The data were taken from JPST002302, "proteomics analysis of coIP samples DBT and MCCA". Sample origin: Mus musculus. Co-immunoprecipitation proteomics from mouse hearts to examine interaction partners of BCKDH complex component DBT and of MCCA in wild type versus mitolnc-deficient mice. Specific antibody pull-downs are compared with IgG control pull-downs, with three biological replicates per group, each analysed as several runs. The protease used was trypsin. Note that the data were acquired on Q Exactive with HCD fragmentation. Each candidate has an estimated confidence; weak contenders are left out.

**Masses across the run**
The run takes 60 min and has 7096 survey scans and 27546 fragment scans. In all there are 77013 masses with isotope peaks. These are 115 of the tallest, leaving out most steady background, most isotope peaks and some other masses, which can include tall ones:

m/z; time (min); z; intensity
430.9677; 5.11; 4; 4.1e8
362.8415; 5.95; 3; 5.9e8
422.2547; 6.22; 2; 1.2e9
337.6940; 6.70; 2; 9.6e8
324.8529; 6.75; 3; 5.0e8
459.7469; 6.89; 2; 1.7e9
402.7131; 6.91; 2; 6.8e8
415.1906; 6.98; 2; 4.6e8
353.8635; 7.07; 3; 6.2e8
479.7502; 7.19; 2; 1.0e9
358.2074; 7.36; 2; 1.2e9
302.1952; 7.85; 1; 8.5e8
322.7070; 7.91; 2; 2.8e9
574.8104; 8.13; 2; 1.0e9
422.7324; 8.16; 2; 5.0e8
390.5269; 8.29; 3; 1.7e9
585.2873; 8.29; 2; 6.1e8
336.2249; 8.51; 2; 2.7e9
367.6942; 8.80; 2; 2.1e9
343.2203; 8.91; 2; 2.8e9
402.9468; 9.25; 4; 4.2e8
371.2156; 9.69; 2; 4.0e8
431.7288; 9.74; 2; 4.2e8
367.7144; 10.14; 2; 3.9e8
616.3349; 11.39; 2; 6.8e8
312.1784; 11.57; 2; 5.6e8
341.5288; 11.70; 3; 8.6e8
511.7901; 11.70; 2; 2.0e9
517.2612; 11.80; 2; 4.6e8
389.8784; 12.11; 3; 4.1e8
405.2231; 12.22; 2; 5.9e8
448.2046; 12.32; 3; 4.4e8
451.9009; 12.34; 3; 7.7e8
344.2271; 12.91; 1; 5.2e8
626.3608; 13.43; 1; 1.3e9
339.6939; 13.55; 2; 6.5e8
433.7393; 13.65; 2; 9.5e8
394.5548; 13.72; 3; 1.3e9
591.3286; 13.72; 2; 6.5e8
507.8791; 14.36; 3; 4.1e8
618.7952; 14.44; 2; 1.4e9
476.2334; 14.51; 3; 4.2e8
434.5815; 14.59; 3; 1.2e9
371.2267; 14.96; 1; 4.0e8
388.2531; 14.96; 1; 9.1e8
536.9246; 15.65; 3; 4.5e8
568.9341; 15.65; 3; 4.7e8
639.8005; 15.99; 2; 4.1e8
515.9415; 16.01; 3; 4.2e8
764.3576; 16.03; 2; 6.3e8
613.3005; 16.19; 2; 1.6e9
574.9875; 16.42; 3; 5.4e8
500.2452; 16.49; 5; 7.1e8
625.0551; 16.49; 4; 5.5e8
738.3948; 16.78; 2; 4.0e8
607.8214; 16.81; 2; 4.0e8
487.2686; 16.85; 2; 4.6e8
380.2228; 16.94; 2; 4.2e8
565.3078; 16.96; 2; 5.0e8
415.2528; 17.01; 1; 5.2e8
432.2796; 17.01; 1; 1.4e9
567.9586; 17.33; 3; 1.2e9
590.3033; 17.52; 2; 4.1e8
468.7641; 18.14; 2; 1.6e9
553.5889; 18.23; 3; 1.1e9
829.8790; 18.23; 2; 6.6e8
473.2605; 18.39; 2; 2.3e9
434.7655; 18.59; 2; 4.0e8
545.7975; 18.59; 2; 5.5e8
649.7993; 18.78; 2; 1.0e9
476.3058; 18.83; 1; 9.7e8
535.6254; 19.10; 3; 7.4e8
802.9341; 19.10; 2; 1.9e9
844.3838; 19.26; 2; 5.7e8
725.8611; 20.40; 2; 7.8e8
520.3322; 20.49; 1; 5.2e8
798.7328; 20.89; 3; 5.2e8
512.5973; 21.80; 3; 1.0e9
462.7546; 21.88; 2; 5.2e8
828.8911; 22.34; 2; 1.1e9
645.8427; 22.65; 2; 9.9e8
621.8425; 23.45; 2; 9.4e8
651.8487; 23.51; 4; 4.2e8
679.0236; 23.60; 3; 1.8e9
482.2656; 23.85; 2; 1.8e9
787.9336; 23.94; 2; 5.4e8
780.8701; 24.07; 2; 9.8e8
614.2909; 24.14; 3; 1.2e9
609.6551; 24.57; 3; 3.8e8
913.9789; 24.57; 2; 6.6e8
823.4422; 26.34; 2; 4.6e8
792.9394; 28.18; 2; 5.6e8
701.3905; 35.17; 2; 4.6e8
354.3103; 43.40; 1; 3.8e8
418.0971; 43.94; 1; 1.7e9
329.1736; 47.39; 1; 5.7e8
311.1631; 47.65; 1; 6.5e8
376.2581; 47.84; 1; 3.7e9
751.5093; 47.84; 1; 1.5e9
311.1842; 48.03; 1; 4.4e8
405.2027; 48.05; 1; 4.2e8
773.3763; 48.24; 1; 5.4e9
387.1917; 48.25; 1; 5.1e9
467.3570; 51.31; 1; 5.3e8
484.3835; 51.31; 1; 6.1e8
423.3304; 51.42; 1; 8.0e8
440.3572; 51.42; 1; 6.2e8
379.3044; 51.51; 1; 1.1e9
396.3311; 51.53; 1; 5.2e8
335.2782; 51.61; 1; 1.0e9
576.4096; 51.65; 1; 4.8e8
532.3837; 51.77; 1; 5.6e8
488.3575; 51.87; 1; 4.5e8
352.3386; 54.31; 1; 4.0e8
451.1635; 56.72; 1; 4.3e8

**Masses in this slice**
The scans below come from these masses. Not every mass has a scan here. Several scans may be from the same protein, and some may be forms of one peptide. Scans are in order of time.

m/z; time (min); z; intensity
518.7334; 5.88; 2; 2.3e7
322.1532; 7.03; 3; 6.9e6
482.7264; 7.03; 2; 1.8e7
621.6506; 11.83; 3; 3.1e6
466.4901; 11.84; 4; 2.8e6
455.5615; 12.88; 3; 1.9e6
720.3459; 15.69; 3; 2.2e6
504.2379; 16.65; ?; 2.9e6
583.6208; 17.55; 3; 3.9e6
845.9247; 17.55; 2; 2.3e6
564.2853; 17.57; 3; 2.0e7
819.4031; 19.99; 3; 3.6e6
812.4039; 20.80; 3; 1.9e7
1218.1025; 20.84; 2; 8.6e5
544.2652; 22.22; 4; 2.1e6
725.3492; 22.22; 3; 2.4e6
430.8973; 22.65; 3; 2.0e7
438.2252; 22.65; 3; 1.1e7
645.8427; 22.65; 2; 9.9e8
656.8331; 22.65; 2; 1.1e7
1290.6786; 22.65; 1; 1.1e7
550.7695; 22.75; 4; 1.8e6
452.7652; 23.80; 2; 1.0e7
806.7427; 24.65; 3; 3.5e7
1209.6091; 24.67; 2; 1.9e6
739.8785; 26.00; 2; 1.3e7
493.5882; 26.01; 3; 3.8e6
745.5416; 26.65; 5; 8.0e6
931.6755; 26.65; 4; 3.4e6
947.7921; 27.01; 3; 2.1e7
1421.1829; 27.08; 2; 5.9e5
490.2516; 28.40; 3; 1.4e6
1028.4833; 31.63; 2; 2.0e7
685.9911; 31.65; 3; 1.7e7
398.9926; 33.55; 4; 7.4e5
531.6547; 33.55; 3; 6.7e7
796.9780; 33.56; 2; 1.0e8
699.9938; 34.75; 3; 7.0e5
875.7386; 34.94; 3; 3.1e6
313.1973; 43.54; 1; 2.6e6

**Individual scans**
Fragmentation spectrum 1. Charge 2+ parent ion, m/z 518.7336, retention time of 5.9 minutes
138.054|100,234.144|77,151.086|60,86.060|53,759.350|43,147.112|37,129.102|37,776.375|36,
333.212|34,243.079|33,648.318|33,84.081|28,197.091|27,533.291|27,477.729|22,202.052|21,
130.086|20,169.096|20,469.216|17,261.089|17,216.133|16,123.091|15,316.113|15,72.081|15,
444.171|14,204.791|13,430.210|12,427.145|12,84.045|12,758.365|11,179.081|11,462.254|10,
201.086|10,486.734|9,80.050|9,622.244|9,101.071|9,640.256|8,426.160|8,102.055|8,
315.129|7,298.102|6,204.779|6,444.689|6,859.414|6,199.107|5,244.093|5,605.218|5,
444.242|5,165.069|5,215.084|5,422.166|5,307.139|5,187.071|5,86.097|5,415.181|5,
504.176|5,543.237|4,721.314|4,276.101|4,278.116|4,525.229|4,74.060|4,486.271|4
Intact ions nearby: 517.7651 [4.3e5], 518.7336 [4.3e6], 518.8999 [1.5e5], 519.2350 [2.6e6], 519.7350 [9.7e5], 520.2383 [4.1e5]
Leading candidate: [+42.0106]-AM[+15.9949]QDAEVSK
Assignment confidence: 90%
Marked peaks: 234.14 y2; 86.06 a1; 759.35 y7-NH3; 147.11 y1; 129.10 y1-H2O; 776.38 y7; 333.21 y3; 243.08 b2-H2O; 648.32 y6; 84.08 immonium K-NH3; 197.09 b2-CH4SO; 533.29 y5; 130.09 y1-NH3; 261.09 b2; 216.13 y2-H2O; 316.11 internal DAE; 72.08 immonium V; 444.17 internal QDAE; 84.05 immonium E-H2O; 758.37 y7-H2O; 462.25 y4; 201.09 internal AE; 486.73 p-CH4SO++; 101.07 immonium Q; 640.26 b6-CH4SO; 102.06 immonium E; 315.13 internal QDA; 298.10 internal DAE-H2O; 859.41 y8-CH4SO; 244.09 internal QD; 444.24 y4-H2O; 187.07 internal DA; 415.18 internal DAEV; 504.18 b4; 276.10 internal M[+15.9949]Q

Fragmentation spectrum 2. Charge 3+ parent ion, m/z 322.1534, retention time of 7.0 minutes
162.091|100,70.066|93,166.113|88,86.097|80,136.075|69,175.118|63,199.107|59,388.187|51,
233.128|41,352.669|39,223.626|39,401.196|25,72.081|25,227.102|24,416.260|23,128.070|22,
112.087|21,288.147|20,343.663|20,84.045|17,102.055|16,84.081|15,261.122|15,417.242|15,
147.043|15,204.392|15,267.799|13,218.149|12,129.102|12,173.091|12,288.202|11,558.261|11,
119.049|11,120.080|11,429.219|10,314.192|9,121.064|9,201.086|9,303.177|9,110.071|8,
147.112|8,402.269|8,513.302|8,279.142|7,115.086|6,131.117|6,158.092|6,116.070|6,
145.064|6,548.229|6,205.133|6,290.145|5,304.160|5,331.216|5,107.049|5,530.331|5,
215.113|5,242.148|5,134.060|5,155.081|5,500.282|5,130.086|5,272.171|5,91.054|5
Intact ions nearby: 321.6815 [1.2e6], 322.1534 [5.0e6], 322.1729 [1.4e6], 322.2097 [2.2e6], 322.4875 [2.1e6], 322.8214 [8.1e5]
Leading candidate: [+26.0157]-YAEEDRR
Assignment confidence: 90%
Marked peaks: 162.09 a1; 166.11 y2++; 136.08 immonium Y; 175.12 y1; 388.19 y6++; 233.13 a2; 352.67 y5++; 223.63 y3++; 112.09 immonium R-NH3; 288.15 y4++; 343.66 y5-H2O++; 84.05 immonium E-H2O; 102.06 immonium E; 261.12 b2; 173.09 internal AE-CO; 558.26 y4-NH3; 429.22 y3-NH3; 314.19 y2-NH3; 201.09 internal AE; 279.14 y4-H2O++; 158.09 y1-NH3; 331.22 y2; 215.11 y3-NH3++

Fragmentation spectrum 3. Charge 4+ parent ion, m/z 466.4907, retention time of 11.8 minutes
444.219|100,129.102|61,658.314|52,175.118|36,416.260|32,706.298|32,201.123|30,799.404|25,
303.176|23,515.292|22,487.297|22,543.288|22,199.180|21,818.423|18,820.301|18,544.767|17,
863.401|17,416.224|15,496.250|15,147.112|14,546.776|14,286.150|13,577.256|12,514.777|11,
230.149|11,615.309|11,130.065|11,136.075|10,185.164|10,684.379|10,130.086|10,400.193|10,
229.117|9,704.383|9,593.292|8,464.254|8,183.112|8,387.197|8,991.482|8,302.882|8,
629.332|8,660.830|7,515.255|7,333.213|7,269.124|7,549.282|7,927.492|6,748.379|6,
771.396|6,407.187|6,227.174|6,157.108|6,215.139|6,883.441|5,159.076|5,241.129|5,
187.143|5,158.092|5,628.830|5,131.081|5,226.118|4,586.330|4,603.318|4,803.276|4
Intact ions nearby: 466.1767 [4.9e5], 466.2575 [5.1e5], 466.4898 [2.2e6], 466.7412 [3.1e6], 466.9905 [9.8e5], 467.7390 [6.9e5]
Leading candidate: RETGVDLTKDNM[+15.9949]ALQR
Assignment confidence: 99%
Marked peaks: 444.22 b4; 658.31 b6; 175.12 y1; 416.26 y3; 201.12 internal DL-CO; 799.40 y7-CH4SO; 303.18 y2; 515.29 a5; 487.30 y4; 543.29 b5; 863.40 y7; 416.22 a4; 496.25 y8++; 546.78 y9++; 286.15 b2; 514.78 y9-CH4SO++; 230.15 internal TK; 615.31 b11++; 684.38 y6-CH4SO; 229.12 internal DL; 464.25 y8-CH4SO++; 387.20 b3; 660.83 y11++; 269.12 b2-NH3; 549.28 b10-H2O++; 927.49 y8-CH4SO; 748.38 y6; 771.40 b7; 157.11 y1-H2O; 215.14 internal LT; 159.08 internal TG; 187.14 internal LT-CO; 158.09 y1-NH3; 628.83 y11-CH4SO++; 131.08 internal TG-CO; 603.32 y10++

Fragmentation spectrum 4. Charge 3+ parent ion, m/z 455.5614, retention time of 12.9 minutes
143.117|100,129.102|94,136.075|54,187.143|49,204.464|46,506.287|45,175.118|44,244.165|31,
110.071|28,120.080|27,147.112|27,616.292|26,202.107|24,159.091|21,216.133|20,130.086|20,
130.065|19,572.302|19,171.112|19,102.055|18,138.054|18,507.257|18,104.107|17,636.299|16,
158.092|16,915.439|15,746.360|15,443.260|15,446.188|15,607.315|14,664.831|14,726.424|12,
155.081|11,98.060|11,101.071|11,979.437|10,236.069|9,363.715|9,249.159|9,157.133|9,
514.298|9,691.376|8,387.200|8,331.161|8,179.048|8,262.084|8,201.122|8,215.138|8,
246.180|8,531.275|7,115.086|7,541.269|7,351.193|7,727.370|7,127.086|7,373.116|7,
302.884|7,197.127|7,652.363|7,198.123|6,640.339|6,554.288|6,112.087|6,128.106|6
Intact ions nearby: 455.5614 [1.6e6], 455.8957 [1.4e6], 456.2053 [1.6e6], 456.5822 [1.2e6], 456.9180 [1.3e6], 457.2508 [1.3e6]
Leading candidate: GLSKDDIENM[+15.9949]VK
Assignment confidence: 99%
Marked peaks: 143.12 a2; 129.10 y1-H2O; 147.11 y1; 616.29 b6; 130.09 y1-NH3; 572.30 y5-CH4SO; 171.11 b2; 102.06 immonium E; 507.26 y4; 636.30 y5; 915.44 y8-CH4SO; 443.26 y4-CH4SO; 446.19 internal SKDD; 979.44 y8; 331.16 internal SKD; 246.18 y2

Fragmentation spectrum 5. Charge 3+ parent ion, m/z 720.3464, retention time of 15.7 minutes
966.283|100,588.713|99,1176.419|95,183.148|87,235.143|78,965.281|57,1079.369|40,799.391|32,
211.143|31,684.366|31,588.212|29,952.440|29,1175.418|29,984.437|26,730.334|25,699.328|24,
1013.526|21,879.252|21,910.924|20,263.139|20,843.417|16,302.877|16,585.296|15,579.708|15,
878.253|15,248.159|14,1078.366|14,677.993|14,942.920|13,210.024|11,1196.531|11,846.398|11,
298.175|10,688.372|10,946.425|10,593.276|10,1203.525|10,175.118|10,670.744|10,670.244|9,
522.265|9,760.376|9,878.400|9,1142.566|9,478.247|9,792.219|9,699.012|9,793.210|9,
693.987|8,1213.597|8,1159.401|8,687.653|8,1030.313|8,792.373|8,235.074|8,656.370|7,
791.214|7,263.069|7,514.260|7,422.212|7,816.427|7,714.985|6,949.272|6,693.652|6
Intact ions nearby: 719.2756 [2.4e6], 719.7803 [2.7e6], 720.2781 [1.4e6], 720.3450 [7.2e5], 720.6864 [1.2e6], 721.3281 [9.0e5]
Leading candidate: ERVEAVN[+0.9840]M[+15.9949]AEGIIHDTETK
Assignment confidence: 99%
Marked peaks: 799.39 b7; 684.37 b6; 730.33 y6; 1013.53 y9; 843.42 y7; 585.30 b5; 248.16 y2; 946.43 b8; 593.28 y5; 1203.53 b11; 1142.57 y10; 478.25 y4; 699.01 p-CH4SO+++; 1213.60 y11; 656.37 a6; 514.26 b4; 422.21 y7++

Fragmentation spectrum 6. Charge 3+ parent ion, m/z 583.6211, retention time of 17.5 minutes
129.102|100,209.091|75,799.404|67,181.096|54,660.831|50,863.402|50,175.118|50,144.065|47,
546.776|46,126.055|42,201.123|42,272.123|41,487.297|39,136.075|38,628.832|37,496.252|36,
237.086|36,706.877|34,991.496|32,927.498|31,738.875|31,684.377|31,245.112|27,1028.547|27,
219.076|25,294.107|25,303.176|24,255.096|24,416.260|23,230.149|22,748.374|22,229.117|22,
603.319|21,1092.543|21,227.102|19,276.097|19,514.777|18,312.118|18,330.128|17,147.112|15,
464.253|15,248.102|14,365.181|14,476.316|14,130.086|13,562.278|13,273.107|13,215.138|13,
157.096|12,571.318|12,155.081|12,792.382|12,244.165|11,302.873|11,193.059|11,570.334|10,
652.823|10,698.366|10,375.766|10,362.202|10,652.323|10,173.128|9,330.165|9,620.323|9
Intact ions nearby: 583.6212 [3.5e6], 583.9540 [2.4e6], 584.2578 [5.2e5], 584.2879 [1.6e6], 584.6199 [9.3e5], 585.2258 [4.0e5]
Against scan 3, the neutral mass is about 114.09 Da lighter. Recurring here: scan 3's y3, y4, y6, y7, y8++, y9++, y10++ and y11++. Moved by the same mass: scan 3's b3 to 273.11 (b2 here), b4 to 330.13 (b3 here).
Leading candidate: [+42.0106]-ETGVDLTKDNM[+15.9949]ALQR
Assignment confidence: 85%
Marked peaks: 799.40 y7-CH4SO; 660.83 y11++; 863.40 y7; 175.12 y1; 144.07 a1; 546.78 y9++; 272.12 internal GVD; 487.30 y4; 628.83 y11-CH4SO++; 496.25 y8++; 706.88 y13-CH4SO++; 991.50 y8; 927.50 y8-CH4SO; 738.88 y13++; 684.38 y6-CH4SO; 245.11 a2; 1028.55 y9-CH4SO; 303.18 y2; 255.10 b2-H2O; 416.26 y3; 748.37 y6; 603.32 y10++; 1092.54 y9; 514.78 y9-CH4SO++; 312.12 b3-H2O; 330.13 b3; 464.25 y8-CH4SO++; 273.11 b2; 571.32 y10-CH4SO++; 570.33 y5-CH4SO; 652.82 y11-NH3++ 13C; 652.32 y11-NH3++; 330.17 internal DLT

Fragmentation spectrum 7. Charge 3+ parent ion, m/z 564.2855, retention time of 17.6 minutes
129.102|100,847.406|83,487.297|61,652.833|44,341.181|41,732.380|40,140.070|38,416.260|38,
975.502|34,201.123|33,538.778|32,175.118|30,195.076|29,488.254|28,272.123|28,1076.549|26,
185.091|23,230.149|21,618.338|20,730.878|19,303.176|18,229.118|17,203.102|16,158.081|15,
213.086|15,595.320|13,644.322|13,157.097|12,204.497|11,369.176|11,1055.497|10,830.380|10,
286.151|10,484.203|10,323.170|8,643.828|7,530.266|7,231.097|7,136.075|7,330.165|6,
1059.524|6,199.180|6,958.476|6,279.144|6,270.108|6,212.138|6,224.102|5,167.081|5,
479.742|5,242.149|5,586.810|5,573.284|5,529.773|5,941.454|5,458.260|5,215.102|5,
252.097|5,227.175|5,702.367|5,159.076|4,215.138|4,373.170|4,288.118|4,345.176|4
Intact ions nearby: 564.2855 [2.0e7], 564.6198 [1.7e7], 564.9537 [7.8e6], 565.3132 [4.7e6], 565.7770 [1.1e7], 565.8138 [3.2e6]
Compared with scan 6, the neutral mass is about 58.01 Da lighter. The peaks in common include scan 6's y1, y2, y3 and y4.
Leading candidate: ETGVDLTKDNMALQR
Assignment confidence: 99%
Marked peaks: 129.10 internal GV-CO; 847.41 y7; 487.30 y4; 652.83 y11++; 732.38 y6; 416.26 y3; 975.50 y8; 201.12 internal DL-CO; 538.78 y9++; 175.12 y1; 488.25 y8++; 272.12 internal GVD; 1076.55 y9; 230.15 internal TK; 618.34 y5; 730.88 y13++; 303.18 y2; 229.12 internal DL; 203.10 a2; 213.09 b2-H2O; 595.32 y10++; 644.32 y11-NH3++; 157.10 internal GV; 369.18 b4-H2O; 1055.50 b10-H2O; 830.38 y7-NH3; 286.15 y2-NH3; 484.20 b5-H2O; 643.83 y11-H2O++; 530.27 y9-NH3++; 231.10 b2; 330.17 internal DLT; 1059.52 y9-NH3; 958.48 y8-NH3; 270.11 b3-H2O; 212.14 internal TK-H2O; 479.74 y8-NH3++; 242.15 internal LQ; 586.81 y10-NH3++; 529.77 y9-H2O++; 941.45 b9-H2O; 458.26 internal DLTK; 215.10 internal VD; 702.37 y12++; 159.08 internal TG; 215.14 internal LT; 373.17 internal TGVD; 288.12 b3; 345.18 internal TKD

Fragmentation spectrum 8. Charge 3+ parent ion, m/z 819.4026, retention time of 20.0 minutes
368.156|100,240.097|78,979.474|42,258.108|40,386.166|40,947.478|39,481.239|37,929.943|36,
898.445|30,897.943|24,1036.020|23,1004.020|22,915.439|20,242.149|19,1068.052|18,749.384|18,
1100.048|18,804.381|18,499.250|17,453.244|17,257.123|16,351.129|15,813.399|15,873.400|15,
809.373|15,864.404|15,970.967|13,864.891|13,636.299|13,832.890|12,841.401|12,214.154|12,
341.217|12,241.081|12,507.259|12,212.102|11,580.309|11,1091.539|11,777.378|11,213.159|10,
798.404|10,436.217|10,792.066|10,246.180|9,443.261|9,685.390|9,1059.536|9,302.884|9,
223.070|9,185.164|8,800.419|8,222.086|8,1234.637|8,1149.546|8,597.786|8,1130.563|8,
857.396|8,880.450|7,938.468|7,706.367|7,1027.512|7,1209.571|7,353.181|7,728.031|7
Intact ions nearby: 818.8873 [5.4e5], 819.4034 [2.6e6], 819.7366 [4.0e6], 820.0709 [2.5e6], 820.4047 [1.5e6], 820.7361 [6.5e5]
Leading candidate: no peptide assigned

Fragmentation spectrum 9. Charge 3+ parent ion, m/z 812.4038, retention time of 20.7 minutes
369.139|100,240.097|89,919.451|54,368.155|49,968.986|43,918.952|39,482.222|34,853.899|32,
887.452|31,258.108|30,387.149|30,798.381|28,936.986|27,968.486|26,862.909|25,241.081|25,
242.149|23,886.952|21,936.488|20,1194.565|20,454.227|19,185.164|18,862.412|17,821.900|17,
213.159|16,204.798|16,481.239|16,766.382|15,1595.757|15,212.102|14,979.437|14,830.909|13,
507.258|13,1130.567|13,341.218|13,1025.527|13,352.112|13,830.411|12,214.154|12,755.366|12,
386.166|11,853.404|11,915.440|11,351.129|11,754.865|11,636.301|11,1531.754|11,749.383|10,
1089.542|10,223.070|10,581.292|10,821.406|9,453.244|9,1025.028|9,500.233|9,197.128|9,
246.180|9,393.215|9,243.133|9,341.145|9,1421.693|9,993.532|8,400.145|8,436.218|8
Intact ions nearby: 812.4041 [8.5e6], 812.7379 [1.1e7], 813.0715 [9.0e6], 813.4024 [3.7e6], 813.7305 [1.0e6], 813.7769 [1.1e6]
Compared with scan 4, the neutral mass is about 1070.53 Da heavier. The peaks in common include that scan's y2, y4, y5 and y8.
Leading candidate: EQQ[+0.9840]IVIQSSGGLSKDDIENM[+15.9949]VK
Assignment confidence: 90%
Marked peaks: 369.14 b3-H2O; 240.10 b2-H2O; 919.45 y17++ 13C; 968.99 y18++ 13C; 918.95 y17++; 482.22 b4-H2O; 853.90 y16-NH3++; 887.45 y17-CH4SO++ 13C; 258.11 b2; 387.15 b3; 798.38 y15++; 936.99 y18-CH4SO++ 13C; 968.49 y18++; 862.91 y16++ 13C; 241.08 b2-NH3; 242.15 internal IQ; 886.95 y17-CH4SO++; 936.49 y18-CH4SO++; 1194.57 y10; 185.16 internal IV-CO; 862.41 y16++; 213.16 internal IV; 766.38 y15-CH4SO++; 1595.76 y15; 979.44 y8; 830.91 y16-CH4SO++ 13C; 507.26 y4; 1130.57 y10-CH4SO; 341.22 internal VIQ; 1025.53 y19++ 13C; 830.41 y16-CH4SO++; 214.15 internal IQ-CO; 755.37 y14++ 13C; 853.40 y16-H2O++; 915.44 y8-CH4SO; 754.87 y14++; 636.30 y5; 1531.75 y15-CH4SO; 749.38 y6; 1089.54 y20++; 581.29 b5-H2O; 1025.03 y19++; 500.23 b4; 246.18 y2; 393.22 y3; 243.13 internal Q[+0.9840]I; 1421.69 y13

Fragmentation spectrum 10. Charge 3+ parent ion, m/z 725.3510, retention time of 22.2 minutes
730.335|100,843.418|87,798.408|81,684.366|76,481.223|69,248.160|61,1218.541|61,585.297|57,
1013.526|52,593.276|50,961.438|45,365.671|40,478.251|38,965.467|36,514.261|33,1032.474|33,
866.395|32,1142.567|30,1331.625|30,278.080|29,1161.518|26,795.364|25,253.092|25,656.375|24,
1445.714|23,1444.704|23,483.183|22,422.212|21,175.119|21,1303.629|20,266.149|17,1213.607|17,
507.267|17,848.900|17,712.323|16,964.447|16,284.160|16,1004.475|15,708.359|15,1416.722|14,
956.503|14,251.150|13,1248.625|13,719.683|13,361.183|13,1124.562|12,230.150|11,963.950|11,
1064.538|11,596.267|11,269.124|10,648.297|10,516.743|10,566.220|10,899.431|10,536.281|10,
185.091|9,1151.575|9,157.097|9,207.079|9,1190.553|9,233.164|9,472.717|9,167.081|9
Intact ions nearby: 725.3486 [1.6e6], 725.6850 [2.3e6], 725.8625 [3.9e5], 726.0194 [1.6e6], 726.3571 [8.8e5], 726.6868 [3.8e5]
Relative to scan 5, the neutral mass is about 15.01 Da heavier. Recurring here: scan 5's y4, y5, y6, y7, y7++, y9, y10 and y11. Shifted by that mass: scan 5's b8 to 961.44, b11 to 1218.54.
Leading candidate: ERVEAVNM[+31.9898]AEGIIHDTETK
Assignment confidence: 90%
Marked peaks: 730.34 y6; 843.42 y7; 798.41 b7; 684.37 b6; 481.22 b8++; 248.16 y2; 1218.54 b11; 585.30 b5; 1013.53 y9; 593.28 y5; 961.44 b8; 365.67 y6++; 478.25 y4; 514.26 b4; 1032.47 b9; 1142.57 y10; 1331.63 b12; 278.08 internal NM[+31.9898]; 1161.52 b10; 253.09 internal HD; 656.38 a6; 1445.71 b13 13C; 1444.70 b13; 483.18 internal HDTE; 422.21 y7++; 1303.63 a12; 1213.61 y11; 507.27 y9++; 848.90 b15++; 712.32 y6-H2O; 964.45 b17++ 13C; 1004.48 a9; 956.50 y8; 251.15 internal IH; 1124.56 y10-H2O; 230.15 y2-H2O; 963.95 b17++; 269.12 b2-NH3; 516.74 b9++; 899.43 b16++

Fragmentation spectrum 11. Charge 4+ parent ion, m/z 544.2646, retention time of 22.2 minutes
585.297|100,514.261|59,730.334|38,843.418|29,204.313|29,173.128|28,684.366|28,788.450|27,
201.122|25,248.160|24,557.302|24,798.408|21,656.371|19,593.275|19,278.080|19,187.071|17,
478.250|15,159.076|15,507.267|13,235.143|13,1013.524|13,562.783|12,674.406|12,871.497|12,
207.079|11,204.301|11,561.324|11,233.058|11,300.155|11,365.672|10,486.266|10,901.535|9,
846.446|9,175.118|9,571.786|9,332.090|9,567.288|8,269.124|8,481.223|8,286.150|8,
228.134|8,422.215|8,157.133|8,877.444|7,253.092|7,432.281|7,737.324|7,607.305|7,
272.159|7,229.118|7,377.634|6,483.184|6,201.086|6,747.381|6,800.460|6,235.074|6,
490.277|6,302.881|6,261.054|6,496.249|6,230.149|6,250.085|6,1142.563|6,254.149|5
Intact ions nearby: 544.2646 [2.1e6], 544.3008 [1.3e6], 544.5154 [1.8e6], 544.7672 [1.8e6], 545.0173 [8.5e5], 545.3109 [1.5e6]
Same neutral mass as scan 10, in a different charge state and at about the same time. Recurring here: scan 10's y5, y6, y6++, y7, y7++, y9, y9++ and y10.
Leading candidate: ERVEAVNM[+31.9898]AEGIIHDTETK
Assignment confidence: 90%
Marked peaks: 585.30 b5; 514.26 b4; 730.33 y6; 843.42 y7; 684.37 b6; 201.12 internal VE-CO; 248.16 y2; 557.30 a5; 798.41 b7; 656.37 a6; 593.28 y5; 278.08 internal NM[+31.9898]; 187.07 internal EG; 478.25 y4; 159.08 internal EG-CO; 507.27 y9++; 1013.52 y9; 562.78 y10-H2O++; 207.08 internal M[+31.9898]A-CO; 300.16 internal VEA; 365.67 y6++; 486.27 a4; 571.79 y10++; 567.29 b5-H2O; 269.12 b2-NH3; 481.22 b8++; 286.15 b2; 422.22 y7++; 253.09 internal HD; 737.32 y13-NH3++; 607.31 y11++; 229.12 internal VE; 483.18 internal HDTE; 201.09 internal EA; 235.07 internal M[+31.9898]A; 496.25 b4-H2O; 230.15 y2-H2O; 250.09 internal NM[+31.9898]-CO; 1142.56 y10

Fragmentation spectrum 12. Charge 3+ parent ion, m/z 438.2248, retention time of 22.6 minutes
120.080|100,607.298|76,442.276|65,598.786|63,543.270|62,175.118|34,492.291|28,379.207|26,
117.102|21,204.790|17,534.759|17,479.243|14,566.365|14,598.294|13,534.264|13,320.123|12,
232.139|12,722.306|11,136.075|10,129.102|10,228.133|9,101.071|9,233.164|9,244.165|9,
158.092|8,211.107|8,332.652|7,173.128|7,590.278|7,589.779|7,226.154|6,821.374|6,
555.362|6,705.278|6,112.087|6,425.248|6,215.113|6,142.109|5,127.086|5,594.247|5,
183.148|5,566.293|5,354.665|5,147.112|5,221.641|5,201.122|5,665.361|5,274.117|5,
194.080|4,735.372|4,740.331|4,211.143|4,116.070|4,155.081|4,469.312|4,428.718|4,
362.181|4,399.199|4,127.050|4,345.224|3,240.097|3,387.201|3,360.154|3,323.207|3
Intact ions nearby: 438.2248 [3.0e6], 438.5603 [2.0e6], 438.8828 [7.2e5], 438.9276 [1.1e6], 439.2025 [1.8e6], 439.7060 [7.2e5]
Leading candidate: VQQTVQDLFGR plus a sodium ion in place of a proton (+21.982 Da), site not determined
Assignment confidence: 90%
Marked peaks: 120.08 immonium F; 607.30 y10++; 598.79 y10-NH3++; 543.27 y9++; 175.12 y1; 492.29 y4; 379.21 y3; 534.76 y9-NH3++; 479.24 y8++; 598.29 y10-H2O++; 534.26 y9-H2O++; 232.14 y2; 228.13 b2; 101.07 immonium Q; 158.09 y1-NH3; 211.11 b2-NH3; 173.13 internal TV-CO; 821.37 b7; 112.09 immonium R-NH3; 215.11 y2-NH3; 201.12 internal TV; 740.33 y6-NH3; 428.72 y7++; 362.18 y3-NH3

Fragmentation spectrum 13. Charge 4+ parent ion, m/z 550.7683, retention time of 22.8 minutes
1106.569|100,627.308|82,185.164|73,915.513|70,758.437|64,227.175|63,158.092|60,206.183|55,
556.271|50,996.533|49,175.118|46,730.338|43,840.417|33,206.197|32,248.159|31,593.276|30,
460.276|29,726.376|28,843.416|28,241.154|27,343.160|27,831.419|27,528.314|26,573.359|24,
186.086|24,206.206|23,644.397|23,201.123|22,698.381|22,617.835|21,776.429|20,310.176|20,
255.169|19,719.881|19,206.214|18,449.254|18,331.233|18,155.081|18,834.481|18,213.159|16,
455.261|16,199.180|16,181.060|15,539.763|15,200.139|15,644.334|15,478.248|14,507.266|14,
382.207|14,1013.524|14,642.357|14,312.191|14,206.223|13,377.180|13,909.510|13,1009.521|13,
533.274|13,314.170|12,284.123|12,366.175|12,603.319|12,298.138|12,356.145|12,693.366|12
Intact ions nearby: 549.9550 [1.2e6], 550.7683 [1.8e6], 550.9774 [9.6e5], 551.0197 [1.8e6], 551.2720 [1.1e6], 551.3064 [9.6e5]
Leading candidate: [+42.0106]-ERVEAVNM[+15.9949]AEGIIHDTETK
Assignment confidence: 50%
Marked peaks: 627.31 b5; 556.27 b4; 730.34 y6; 840.42 b7; 248.16 y2; 593.28 y5; 726.38 b6; 843.42 y7; 698.38 a6; 478.25 y4; 507.27 y9++; 1013.52 y9; 366.18 internal IHD

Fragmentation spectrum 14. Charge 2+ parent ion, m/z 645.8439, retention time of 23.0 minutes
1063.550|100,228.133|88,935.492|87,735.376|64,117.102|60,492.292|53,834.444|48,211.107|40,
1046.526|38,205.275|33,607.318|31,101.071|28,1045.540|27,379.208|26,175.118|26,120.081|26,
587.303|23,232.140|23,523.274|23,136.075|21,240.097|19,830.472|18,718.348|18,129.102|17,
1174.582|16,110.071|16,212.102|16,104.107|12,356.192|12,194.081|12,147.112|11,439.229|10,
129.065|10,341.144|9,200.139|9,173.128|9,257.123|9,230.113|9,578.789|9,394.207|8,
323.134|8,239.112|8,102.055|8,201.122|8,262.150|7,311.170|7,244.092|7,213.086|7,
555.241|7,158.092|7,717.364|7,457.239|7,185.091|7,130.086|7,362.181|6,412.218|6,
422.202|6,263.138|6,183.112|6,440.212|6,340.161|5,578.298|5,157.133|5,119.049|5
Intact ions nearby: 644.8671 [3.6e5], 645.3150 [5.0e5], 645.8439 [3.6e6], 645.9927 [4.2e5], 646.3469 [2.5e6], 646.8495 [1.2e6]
Relative to scan 12, this peptide measures about 21.98 Da lighter. Recurring here: scan 12's b2, y1, y2, y3 and y4.
Leading candidate: VQQTVQDLFGR
Assignment confidence: 99%
Marked peaks: 1063.55 y9; 228.13 b2; 935.49 y8; 735.38 y6; 492.29 y4; 834.44 y7; 211.11 b2-NH3; 1046.53 y9-NH3; 607.32 y5; 101.07 immonium Q; 1045.54 y9-H2O; 379.21 y3; 175.12 y1; 120.08 immonium F; 587.30 y10-H2O++; 232.14 y2; 523.27 y9-H2O++; 718.35 y6-NH3; 1174.58 y10-NH3; 212.10 internal QT-H2O; 356.19 b3; 439.23 b4-H2O; 200.14 a2; 173.13 internal TV-CO; 257.12 internal QQ; 230.11 internal QT; 201.12 internal TV; 244.09 internal QD; 158.09 y1-NH3; 717.36 y6-H2O; 457.24 b4; 362.18 y3-NH3; 183.11 internal TV-H2O; 440.21 b4-NH3

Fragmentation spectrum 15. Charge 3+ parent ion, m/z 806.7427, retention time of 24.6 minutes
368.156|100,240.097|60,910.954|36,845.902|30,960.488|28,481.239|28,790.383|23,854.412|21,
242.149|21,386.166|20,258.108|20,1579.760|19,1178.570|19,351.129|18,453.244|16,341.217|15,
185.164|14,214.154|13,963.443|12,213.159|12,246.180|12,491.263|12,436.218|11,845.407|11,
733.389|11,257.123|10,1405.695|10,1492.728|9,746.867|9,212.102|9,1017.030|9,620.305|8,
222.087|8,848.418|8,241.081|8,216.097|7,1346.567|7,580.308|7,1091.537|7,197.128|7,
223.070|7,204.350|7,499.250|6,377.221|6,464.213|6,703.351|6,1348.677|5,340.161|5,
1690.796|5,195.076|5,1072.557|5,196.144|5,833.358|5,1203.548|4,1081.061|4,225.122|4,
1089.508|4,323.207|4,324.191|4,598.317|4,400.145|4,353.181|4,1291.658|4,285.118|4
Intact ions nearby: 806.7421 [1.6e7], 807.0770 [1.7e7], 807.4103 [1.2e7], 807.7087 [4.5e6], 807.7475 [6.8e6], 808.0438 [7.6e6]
Relative to scan 9, the neutral mass is about 16.98 Da lighter. Recurring here: that scan's b2 and y2. Shifted by that mass, divided by the ion's charge: scan 9's y20++ to 1081.06.
Leading candidate: EQQIVIQSSGGLSKDDIENMVK
Assignment confidence: 99%
Marked peaks: 368.16 b3-H2O; 240.10 b2-H2O; 910.95 y17++; 845.90 y16-NH3++; 960.49 y18++; 481.24 b4-H2O; 790.38 y15++; 854.41 y16++; 242.15 internal QI; 386.17 b3; 258.11 b2; 1579.76 y15; 1178.57 y10; 341.22 internal QIV; 185.16 internal IV-CO; 214.15 internal QI-CO; 963.44 y8; 213.16 internal IV; 246.18 y2; 491.26 y4; 845.41 y16-H2O++; 733.39 y6; 257.12 internal QQ; 1405.70 y13; 1492.73 y14; 746.87 y14++; 1017.03 y19++; 620.31 y5; 848.42 y7; 241.08 b2-NH3; 216.10 internal QS; 580.31 b5-H2O; 1091.54 y9; 499.25 b4; 377.22 y3; 703.35 y13++; 1348.68 y12; 1690.80 y16-NH3; 1081.06 y20++; 598.32 b5; 1291.66 y11

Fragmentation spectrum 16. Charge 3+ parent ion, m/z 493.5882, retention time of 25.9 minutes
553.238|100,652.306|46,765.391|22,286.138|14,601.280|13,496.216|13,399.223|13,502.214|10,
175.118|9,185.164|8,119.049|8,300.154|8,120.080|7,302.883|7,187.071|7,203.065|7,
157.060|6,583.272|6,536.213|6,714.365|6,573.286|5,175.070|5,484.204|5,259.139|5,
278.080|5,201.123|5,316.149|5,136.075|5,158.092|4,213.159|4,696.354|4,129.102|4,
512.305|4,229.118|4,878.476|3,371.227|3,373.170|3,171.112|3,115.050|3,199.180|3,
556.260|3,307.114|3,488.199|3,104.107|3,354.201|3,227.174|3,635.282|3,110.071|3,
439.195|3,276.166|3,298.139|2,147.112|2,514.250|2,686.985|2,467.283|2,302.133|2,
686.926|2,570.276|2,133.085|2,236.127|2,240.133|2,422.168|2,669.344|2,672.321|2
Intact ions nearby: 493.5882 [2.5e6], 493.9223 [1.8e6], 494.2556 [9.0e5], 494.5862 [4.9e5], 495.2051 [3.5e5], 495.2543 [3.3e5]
Leading candidate: SDIGEVILVGGM[+31.9898]TR
Assignment confidence: 90%
Marked peaks: 553.24 y5; 652.31 y6; 765.39 y7; 286.14 internal DIG; 601.28 b6; 496.22 y4; 399.22 internal IGEV; 502.21 b5; 175.12 y1; 185.16 internal VI-CO; 300.15 internal IGE; 187.07 internal GE; 203.07 b2; 583.27 b6-H2O; 536.21 y5-NH3; 714.37 b7; 573.29 a6; 175.07 a2; 484.20 b5-H2O; 259.14 y2-NH3; 278.08 internal GGM[+31.9898]; 201.12 internal DI-CO; 316.15 b3; 158.09 y1-NH3; 213.16 internal VI; 229.12 internal DI; 878.48 y8; 373.17 b4; 171.11 internal IG; 115.05 internal GG; 199.18 internal IL-CO; 227.17 internal IL; 635.28 y6-NH3; 439.20 y3; 276.17 y2; 298.14 b3-H2O; 422.17 y3-NH3

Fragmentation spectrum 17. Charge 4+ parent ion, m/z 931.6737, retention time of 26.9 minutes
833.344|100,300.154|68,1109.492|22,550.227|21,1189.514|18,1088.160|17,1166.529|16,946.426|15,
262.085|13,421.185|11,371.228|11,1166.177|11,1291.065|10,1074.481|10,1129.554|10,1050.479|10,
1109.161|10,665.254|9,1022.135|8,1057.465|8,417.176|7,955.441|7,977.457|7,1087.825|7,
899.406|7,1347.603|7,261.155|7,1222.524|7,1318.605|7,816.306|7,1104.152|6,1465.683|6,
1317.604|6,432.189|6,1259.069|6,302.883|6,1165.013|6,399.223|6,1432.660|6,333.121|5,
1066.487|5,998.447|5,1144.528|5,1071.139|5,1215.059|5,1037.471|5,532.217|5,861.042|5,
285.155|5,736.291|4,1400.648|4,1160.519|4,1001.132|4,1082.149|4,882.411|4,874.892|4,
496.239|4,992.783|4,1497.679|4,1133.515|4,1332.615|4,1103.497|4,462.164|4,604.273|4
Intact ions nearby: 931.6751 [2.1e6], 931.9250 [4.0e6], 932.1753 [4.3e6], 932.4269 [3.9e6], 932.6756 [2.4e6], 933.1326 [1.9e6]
Leading candidate: VEAVNM[+15.9949]AEGIIHDTETKM[+15.9949]EEFKDQLPADEC[+57.0215]NK
Assignment confidence: 99%
Marked peaks: 833.34 y7; 300.15 b3; 1109.49 y28+++ 13C; 550.23 y4; 1189.51 y10; 946.43 y8; 262.09 internal NM[+15.9949]; 421.19 y3; 371.23 a4; 1291.07 y21++; 1074.48 y9; 1109.16 y28+++; 665.25 y5; 1022.14 y26+++; 1057.47 y9-NH3; 417.18 y7++; 955.44 y24+++; 1347.60 y22++; 261.16 y2; 1222.52 y20++; 1318.61 y11 13C; 1317.60 y11; 432.19 internal AVNM[+15.9949]; 1259.07 b22-H2O++; 1165.01 y19++; 399.22 b4; 1432.66 y24++; 333.12 internal NM[+15.9949]A; 998.45 y25+++; 1071.14 y27+++; 532.22 y4-H2O; 861.04 y21+++; 285.16 internal AVN; 736.29 y6; 1400.65 y24-CH4SO++; 496.24 b5-NH3; 462.16 internal NM[+15.9949]AE

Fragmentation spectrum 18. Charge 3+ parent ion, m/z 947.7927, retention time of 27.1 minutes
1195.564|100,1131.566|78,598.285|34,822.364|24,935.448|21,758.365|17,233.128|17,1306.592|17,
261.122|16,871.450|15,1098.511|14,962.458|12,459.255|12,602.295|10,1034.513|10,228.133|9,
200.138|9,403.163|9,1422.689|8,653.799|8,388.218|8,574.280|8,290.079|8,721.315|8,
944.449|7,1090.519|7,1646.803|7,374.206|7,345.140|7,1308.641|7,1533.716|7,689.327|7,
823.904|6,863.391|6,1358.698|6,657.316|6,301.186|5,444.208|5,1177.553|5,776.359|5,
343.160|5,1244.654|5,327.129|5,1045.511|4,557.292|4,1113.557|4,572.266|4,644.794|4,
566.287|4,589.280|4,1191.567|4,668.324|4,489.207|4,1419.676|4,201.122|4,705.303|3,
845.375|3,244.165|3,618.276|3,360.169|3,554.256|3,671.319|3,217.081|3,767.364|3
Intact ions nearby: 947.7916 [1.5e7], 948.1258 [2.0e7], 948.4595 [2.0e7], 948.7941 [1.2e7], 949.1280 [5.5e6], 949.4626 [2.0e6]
Leading candidate: AKC[+57.0215]ELSSSVQTDINLPYLTM[+15.9949]DASGPK
Assignment confidence: 99%
Marked peaks: 1195.56 y11; 1131.57 y11-CH4SO; 598.29 y11++; 822.36 y8; 935.45 y9; 758.37 y8-CH4SO; 233.13 internal PY-CO; 1306.59 b12; 261.12 internal PY; 871.45 y9-CH4SO; 1098.51 y10; 962.46 b9; 459.26 y5; 602.30 b5; 1034.51 y10-CH4SO; 228.13 internal VQ; 200.14 b2; 403.16 internal C[+57.0215]EL; 1422.69 y13; 653.80 b12++; 388.22 y4; 574.28 y6; 290.08 internal C[+57.0215]E; 721.32 y7; 944.45 b9-H2O; 1090.52 b10; 1646.80 b15; 374.21 internal LPY; 345.14 internal QTD; 1308.64 y12; 1533.72 b14; 689.33 b6; 823.90 b15++; 863.39 b8; 1358.70 y13-CH4SO; 657.32 y7-CH4SO; 301.19 y3; 444.21 internal VQTD; 1177.55 y11-H2O; 776.36 b7; 343.16 internal DIN; 1244.65 y12-CH4SO; 327.13 internal QTD-H2O; 644.79 b12-H2O++; 566.29 y11-CH4SO++; 589.28 y11-H2O++; 1191.57 b11; 489.21 b4; 1419.68 b13; 201.12 internal LS; 845.38 b8-H2O; 244.17 y2; 360.17 b3; 671.32 b6-H2O; 217.08 internal TD; 767.36 b14++

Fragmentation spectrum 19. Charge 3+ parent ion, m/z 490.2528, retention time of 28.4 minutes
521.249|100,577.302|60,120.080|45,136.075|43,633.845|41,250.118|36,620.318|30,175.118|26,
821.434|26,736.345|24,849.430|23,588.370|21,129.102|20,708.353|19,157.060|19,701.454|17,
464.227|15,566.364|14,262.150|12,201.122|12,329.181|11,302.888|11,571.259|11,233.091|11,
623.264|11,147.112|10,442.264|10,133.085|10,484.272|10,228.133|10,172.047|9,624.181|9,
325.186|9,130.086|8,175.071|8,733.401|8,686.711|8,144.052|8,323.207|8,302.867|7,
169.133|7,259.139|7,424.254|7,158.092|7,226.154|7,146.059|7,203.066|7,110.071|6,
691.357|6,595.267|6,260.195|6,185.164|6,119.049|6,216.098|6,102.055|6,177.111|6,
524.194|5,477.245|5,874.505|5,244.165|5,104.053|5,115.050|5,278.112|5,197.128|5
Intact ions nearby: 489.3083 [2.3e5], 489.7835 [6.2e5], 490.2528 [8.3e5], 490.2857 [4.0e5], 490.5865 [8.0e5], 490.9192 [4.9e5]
Leading candidate: SDIGEVILVGGMTR plus a sodium ion in place of a proton (+21.982 Da), site not determined
Assignment confidence: 90%
Marked peaks: 521.25 y5; 577.30 y11++; 633.85 y12++; 620.32 y6; 175.12 y1; 821.43 a8; 736.35 b7; 849.43 b8; 708.35 a7; 464.23 y4; 623.26 b6; 175.07 a2; 733.40 y7; 259.14 y2-NH3; 158.09 y1-NH3; 203.07 b2; 691.36 y13++; 595.27 a6; 524.19 b5; 104.05 immonium M; 115.05 internal GG

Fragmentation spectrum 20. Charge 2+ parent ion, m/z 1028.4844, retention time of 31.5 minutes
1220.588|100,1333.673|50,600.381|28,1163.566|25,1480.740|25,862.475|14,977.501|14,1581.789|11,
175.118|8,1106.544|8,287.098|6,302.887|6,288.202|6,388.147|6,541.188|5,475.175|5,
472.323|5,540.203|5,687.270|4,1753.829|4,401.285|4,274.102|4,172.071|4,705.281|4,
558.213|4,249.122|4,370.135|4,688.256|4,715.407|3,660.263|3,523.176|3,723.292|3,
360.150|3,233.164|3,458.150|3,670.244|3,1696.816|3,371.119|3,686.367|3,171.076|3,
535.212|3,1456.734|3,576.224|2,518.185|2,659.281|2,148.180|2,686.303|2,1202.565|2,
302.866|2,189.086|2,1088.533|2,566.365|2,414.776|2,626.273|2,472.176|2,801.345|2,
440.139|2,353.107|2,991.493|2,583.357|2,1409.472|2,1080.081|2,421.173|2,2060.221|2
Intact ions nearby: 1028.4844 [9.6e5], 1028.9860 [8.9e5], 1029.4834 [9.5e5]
Leading candidate: STNGDTFLGGEDFDQALLR
Assignment confidence: 99%
Marked peaks: 1220.59 y11; 1333.67 y12; 600.38 y5; 1163.57 y10; 1480.74 y13; 862.48 y7; 977.50 y8; 1581.79 y14; 175.12 y1; 1106.54 y9; 287.10 internal NGD; 288.20 y2; 388.15 internal TNGD; 475.18 b5; 472.32 y4; 1753.83 y16; 401.29 y3; 274.10 internal GDT; 172.07 internal NG; 705.28 b7-H2O; 558.21 b6-H2O; 249.12 internal TF; 715.41 y6; 723.29 b7; 360.15 b4; 458.15 b5-NH3; 1696.82 y15; 171.08 b2-H2O; 576.22 b6; 1202.57 y11-H2O; 189.09 b2; 1088.53 y9-H2O; 583.36 y5-NH3; 421.17 internal GDTF

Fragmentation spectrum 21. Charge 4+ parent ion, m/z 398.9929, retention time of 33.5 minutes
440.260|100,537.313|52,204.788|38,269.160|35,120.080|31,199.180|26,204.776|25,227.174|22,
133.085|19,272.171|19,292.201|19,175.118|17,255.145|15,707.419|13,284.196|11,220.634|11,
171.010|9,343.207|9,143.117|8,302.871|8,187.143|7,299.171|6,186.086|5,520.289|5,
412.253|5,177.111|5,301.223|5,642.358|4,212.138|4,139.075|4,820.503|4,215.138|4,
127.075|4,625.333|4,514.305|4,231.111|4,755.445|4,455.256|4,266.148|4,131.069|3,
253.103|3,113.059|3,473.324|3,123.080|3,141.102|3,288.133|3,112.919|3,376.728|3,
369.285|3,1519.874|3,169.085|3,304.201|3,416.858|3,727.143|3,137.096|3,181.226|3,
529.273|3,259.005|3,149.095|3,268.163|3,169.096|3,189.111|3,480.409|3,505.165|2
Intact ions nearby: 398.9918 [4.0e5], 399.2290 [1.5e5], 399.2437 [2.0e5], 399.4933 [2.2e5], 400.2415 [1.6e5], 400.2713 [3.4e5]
Leading candidate: LLGQFTLIGIPPAPR
Assignment confidence: 99%
Marked peaks: 440.26 y4; 537.31 y5; 269.16 y5++; 120.08 immonium F; 199.18 a2; 227.17 b2; 272.17 y2; 175.12 y1; 255.15 y2-NH3; 707.42 y7; 284.20 b3; 220.63 y4++; 343.21 y3; 187.14 internal TL-CO; 299.17 internal LGQ; 186.09 internal GQ; 520.29 y5-NH3; 412.25 b4; 642.36 b6-H2O; 820.50 y8; 215.14 internal TL; 755.45 b7-H2O; 266.15 internal PPA; 141.10 internal PA-CO; 268.16 internal GIP; 169.10 internal PA

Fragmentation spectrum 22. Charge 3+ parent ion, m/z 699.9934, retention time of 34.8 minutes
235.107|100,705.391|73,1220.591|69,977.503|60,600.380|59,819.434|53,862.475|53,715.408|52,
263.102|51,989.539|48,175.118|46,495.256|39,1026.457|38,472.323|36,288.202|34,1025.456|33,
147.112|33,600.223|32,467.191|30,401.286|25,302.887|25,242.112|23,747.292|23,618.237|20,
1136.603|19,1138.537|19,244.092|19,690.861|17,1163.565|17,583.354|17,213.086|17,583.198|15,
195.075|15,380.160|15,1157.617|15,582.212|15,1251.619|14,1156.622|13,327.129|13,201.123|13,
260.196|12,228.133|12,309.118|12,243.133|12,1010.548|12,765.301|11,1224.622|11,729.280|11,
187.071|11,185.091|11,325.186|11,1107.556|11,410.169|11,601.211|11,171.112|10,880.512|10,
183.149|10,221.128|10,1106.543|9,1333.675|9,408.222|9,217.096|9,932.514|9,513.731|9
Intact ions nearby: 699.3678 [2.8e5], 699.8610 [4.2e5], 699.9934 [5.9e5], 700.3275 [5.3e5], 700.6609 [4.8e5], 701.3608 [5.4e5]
Compared with scan 20, this peptide measures about 42.00 Da heavier. Shared peaks include scan 20's y5, y6, y7, y8, y9, y10, y11 and y12. Shifted by that mass: scan 20's b6 to 618.24, b7 to 765.30.
Leading candidate: [+42.0106]-STNGDTFLGGEDFDQALLR
Assignment confidence: 80%
Marked peaks: 1220.59 y11; 977.50 y8; 600.38 y5; 862.48 y7; 715.41 y6; 175.12 y1; 472.32 y4; 288.20 y2; 600.22 b6-H2O; 401.29 y3; 747.29 b7-H2O; 618.24 b6; 244.09 internal GGE; 1163.57 y10; 583.35 y5-NH3; 213.09 b2-H2O; 327.13 b3-H2O; 228.13 internal LGG; 765.30 b7; 1107.56 y9 13C; 601.21 b6-NH3; 1106.54 y9; 1333.68 y12

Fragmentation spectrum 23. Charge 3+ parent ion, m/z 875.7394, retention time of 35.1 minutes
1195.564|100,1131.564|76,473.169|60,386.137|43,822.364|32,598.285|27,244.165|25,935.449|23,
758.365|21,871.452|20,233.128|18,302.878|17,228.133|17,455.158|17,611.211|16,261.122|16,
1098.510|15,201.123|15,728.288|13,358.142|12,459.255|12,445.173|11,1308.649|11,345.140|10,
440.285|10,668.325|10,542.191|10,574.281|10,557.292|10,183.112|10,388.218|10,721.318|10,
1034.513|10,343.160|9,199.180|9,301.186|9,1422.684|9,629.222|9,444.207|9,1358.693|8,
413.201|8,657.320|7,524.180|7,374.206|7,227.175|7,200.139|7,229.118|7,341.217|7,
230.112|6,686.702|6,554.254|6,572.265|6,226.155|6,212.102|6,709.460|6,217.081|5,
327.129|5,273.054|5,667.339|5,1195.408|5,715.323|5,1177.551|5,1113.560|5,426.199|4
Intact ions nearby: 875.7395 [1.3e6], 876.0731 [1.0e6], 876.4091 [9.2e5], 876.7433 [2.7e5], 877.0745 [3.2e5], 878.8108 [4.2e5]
Compared with scan 18, the neutral mass is about 216.16 Da lighter. Shared peaks include scan 18's y7, y8, y9, y10, y11, y11++, y12 and y13. Moved by the same mass: that scan's b4 to 273.05 (b2 here), b5 to 386.14 (b3 here), b6 to 473.17 (b4 here).
Leading candidate: C[+39.9949]ELSSSVQTDINLPYLTM[+15.9949]DASGPK
Assignment confidence: 75%
Marked peaks: 1195.56 y11; 1131.56 y11-CH4SO; 473.17 b4; 386.14 b3; 822.36 y8; 598.29 y11++; 244.17 y2; 935.45 y9; 758.37 y8-CH4SO; 871.45 y9-CH4SO; 233.13 internal PY-CO; 228.13 internal VQ; 455.16 b4-H2O; 261.12 internal PY; 1098.51 y10; 201.12 internal LS; 728.29 b7-H2O; 358.14 a3; 459.26 y5; 445.17 a4; 1308.65 y12; 345.14 internal QTD; 542.19 b5-H2O; 574.28 y6; 183.11 internal LS-H2O; 388.22 y4; 721.32 y7; 1034.51 y10-CH4SO; 343.16 internal DIN; 301.19 y3; 1422.68 y13; 629.22 b6-H2O; 444.21 internal VQTD; 1358.69 y13-CH4SO; 657.32 y7-CH4SO; 374.21 internal LPY; 200.14 internal VQ-CO; 229.12 internal DI; 341.22 internal INL; 230.11 internal QT; 226.16 y2-H2O; 212.10 internal QT-H2O; 217.08 internal TD; 327.13 internal QTD-H2O; 273.05 b2; 1177.55 y11-H2O

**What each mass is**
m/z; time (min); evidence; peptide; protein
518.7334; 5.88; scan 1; [+42.0106]-AM[+15.9949]QDAEVSK; Hspa9
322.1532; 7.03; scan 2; [+26.0157]-YAEEDRR; Hspa9
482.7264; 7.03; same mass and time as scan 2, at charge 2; [+26.0157]-YAEEDRR; Hspa9
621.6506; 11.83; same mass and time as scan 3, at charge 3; RETGVDLTKDNM[+15.9949]ALQR; Hspa9
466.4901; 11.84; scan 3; RETGVDLTKDNM[+15.9949]ALQR; Hspa9
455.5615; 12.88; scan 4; GLSKDDIENM[+15.9949]VK; Hspa9
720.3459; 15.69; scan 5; ERVEAVN[+0.9840]M[+15.9949]AEGIIHDTETK; Hspa9
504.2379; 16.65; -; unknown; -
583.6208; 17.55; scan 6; [+42.0106]-ETGVDLTKDNM[+15.9949]ALQR; Hspa9
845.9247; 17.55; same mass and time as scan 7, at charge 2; ETGVDLTKDNMALQR; Hspa9
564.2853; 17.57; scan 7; ETGVDLTKDNMALQR; Hspa9
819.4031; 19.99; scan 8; unknown; -
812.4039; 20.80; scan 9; EQQ[+0.9840]IVIQSSGGLSKDDIENM[+15.9949]VK; Hspa9
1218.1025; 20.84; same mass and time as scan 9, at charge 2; EQQ[+0.9840]IVIQSSGGLSKDDIENM[+15.9949]VK; Hspa9
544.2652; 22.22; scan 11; ERVEAVNM[+31.9898]AEGIIHDTETK; Hspa9
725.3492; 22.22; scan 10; ERVEAVNM[+31.9898]AEGIIHDTETK; Hspa9
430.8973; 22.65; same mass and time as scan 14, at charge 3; VQQTVQDLFGR; Hspa9
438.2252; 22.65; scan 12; VQQTVQDLFGR with a sodium ion in place of a proton (+21.982 Da) (unlocalised); Hspa9
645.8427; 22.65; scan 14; VQQTVQDLFGR; Hspa9
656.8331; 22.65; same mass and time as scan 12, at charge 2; VQQTVQDLFGR plus a sodium ion in place of a proton (+21.982 Da), site not determined; Hspa9
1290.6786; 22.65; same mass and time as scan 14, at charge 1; VQQTVQDLFGR; Hspa9
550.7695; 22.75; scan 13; [+42.0106]-ERVEAVNM[+15.9949]AEGIIHDTETK (only a guess); Hspa9, if the peptide is right
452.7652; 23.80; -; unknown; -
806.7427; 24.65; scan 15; EQQIVIQSSGGLSKDDIENMVK; Hspa9
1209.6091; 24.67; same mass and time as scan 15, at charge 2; EQQIVIQSSGGLSKDDIENMVK; Hspa9
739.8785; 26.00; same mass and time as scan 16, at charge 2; SDIGEVILVGGM[+31.9898]TR; Hspa9
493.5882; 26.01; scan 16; SDIGEVILVGGM[+31.9898]TR; Hspa9
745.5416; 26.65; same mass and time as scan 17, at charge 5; VEAVNM[+15.9949]AEGIIHDTETKM[+15.9949]EEFKDQLPADEC[+57.0215]NK; Hspa9
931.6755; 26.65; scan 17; VEAVNM[+15.9949]AEGIIHDTETKM[+15.9949]EEFKDQLPADEC[+57.0215]NK; Hspa9
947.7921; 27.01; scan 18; AKC[+57.0215]ELSSSVQTDINLPYLTM[+15.9949]DASGPK; Hspa9
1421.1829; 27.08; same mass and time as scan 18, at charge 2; AKC[+57.0215]ELSSSVQTDINLPYLTM[+15.9949]DASGPK; Hspa9
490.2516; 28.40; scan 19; SDIGEVILVGGMTR + a sodium ion in place of a proton (+21.982 Da) (site open); Hspa9
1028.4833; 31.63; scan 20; STNGDTFLGGEDFDQALLR; Hspa9
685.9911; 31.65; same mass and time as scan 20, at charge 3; STNGDTFLGGEDFDQALLR; Hspa9
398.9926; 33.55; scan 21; LLGQFTLIGIPPAPR; Hspa9
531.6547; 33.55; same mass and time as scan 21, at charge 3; LLGQFTLIGIPPAPR; Hspa9
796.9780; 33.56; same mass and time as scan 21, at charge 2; LLGQFTLIGIPPAPR; Hspa9
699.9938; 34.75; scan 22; [+42.0106]-STNGDTFLGGEDFDQALLR (uncertain); Hspa9, if the peptide is right
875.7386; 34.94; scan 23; C[+39.9949]ELSSSVQTDINLPYLTM[+15.9949]DASGPK (uncertain); Hspa9, if the peptide is right
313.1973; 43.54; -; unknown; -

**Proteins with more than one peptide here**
- Scans 1, 2, 3, 4, 5, 6, 7, 9, 10, 11, 12, 14, 15, 16, 17, 18, 19, 20 and 21: 13 peptides of Stress-70 protein, mitochondrial (Hspa9, P38647). These scans cover residues 266-284, 292-307, 315-340, 369-391, 395-405, 499-513, 542-563, 568-574 and 577-610 of its 679 residues. Scans 13, 22 and 23 may belong here too.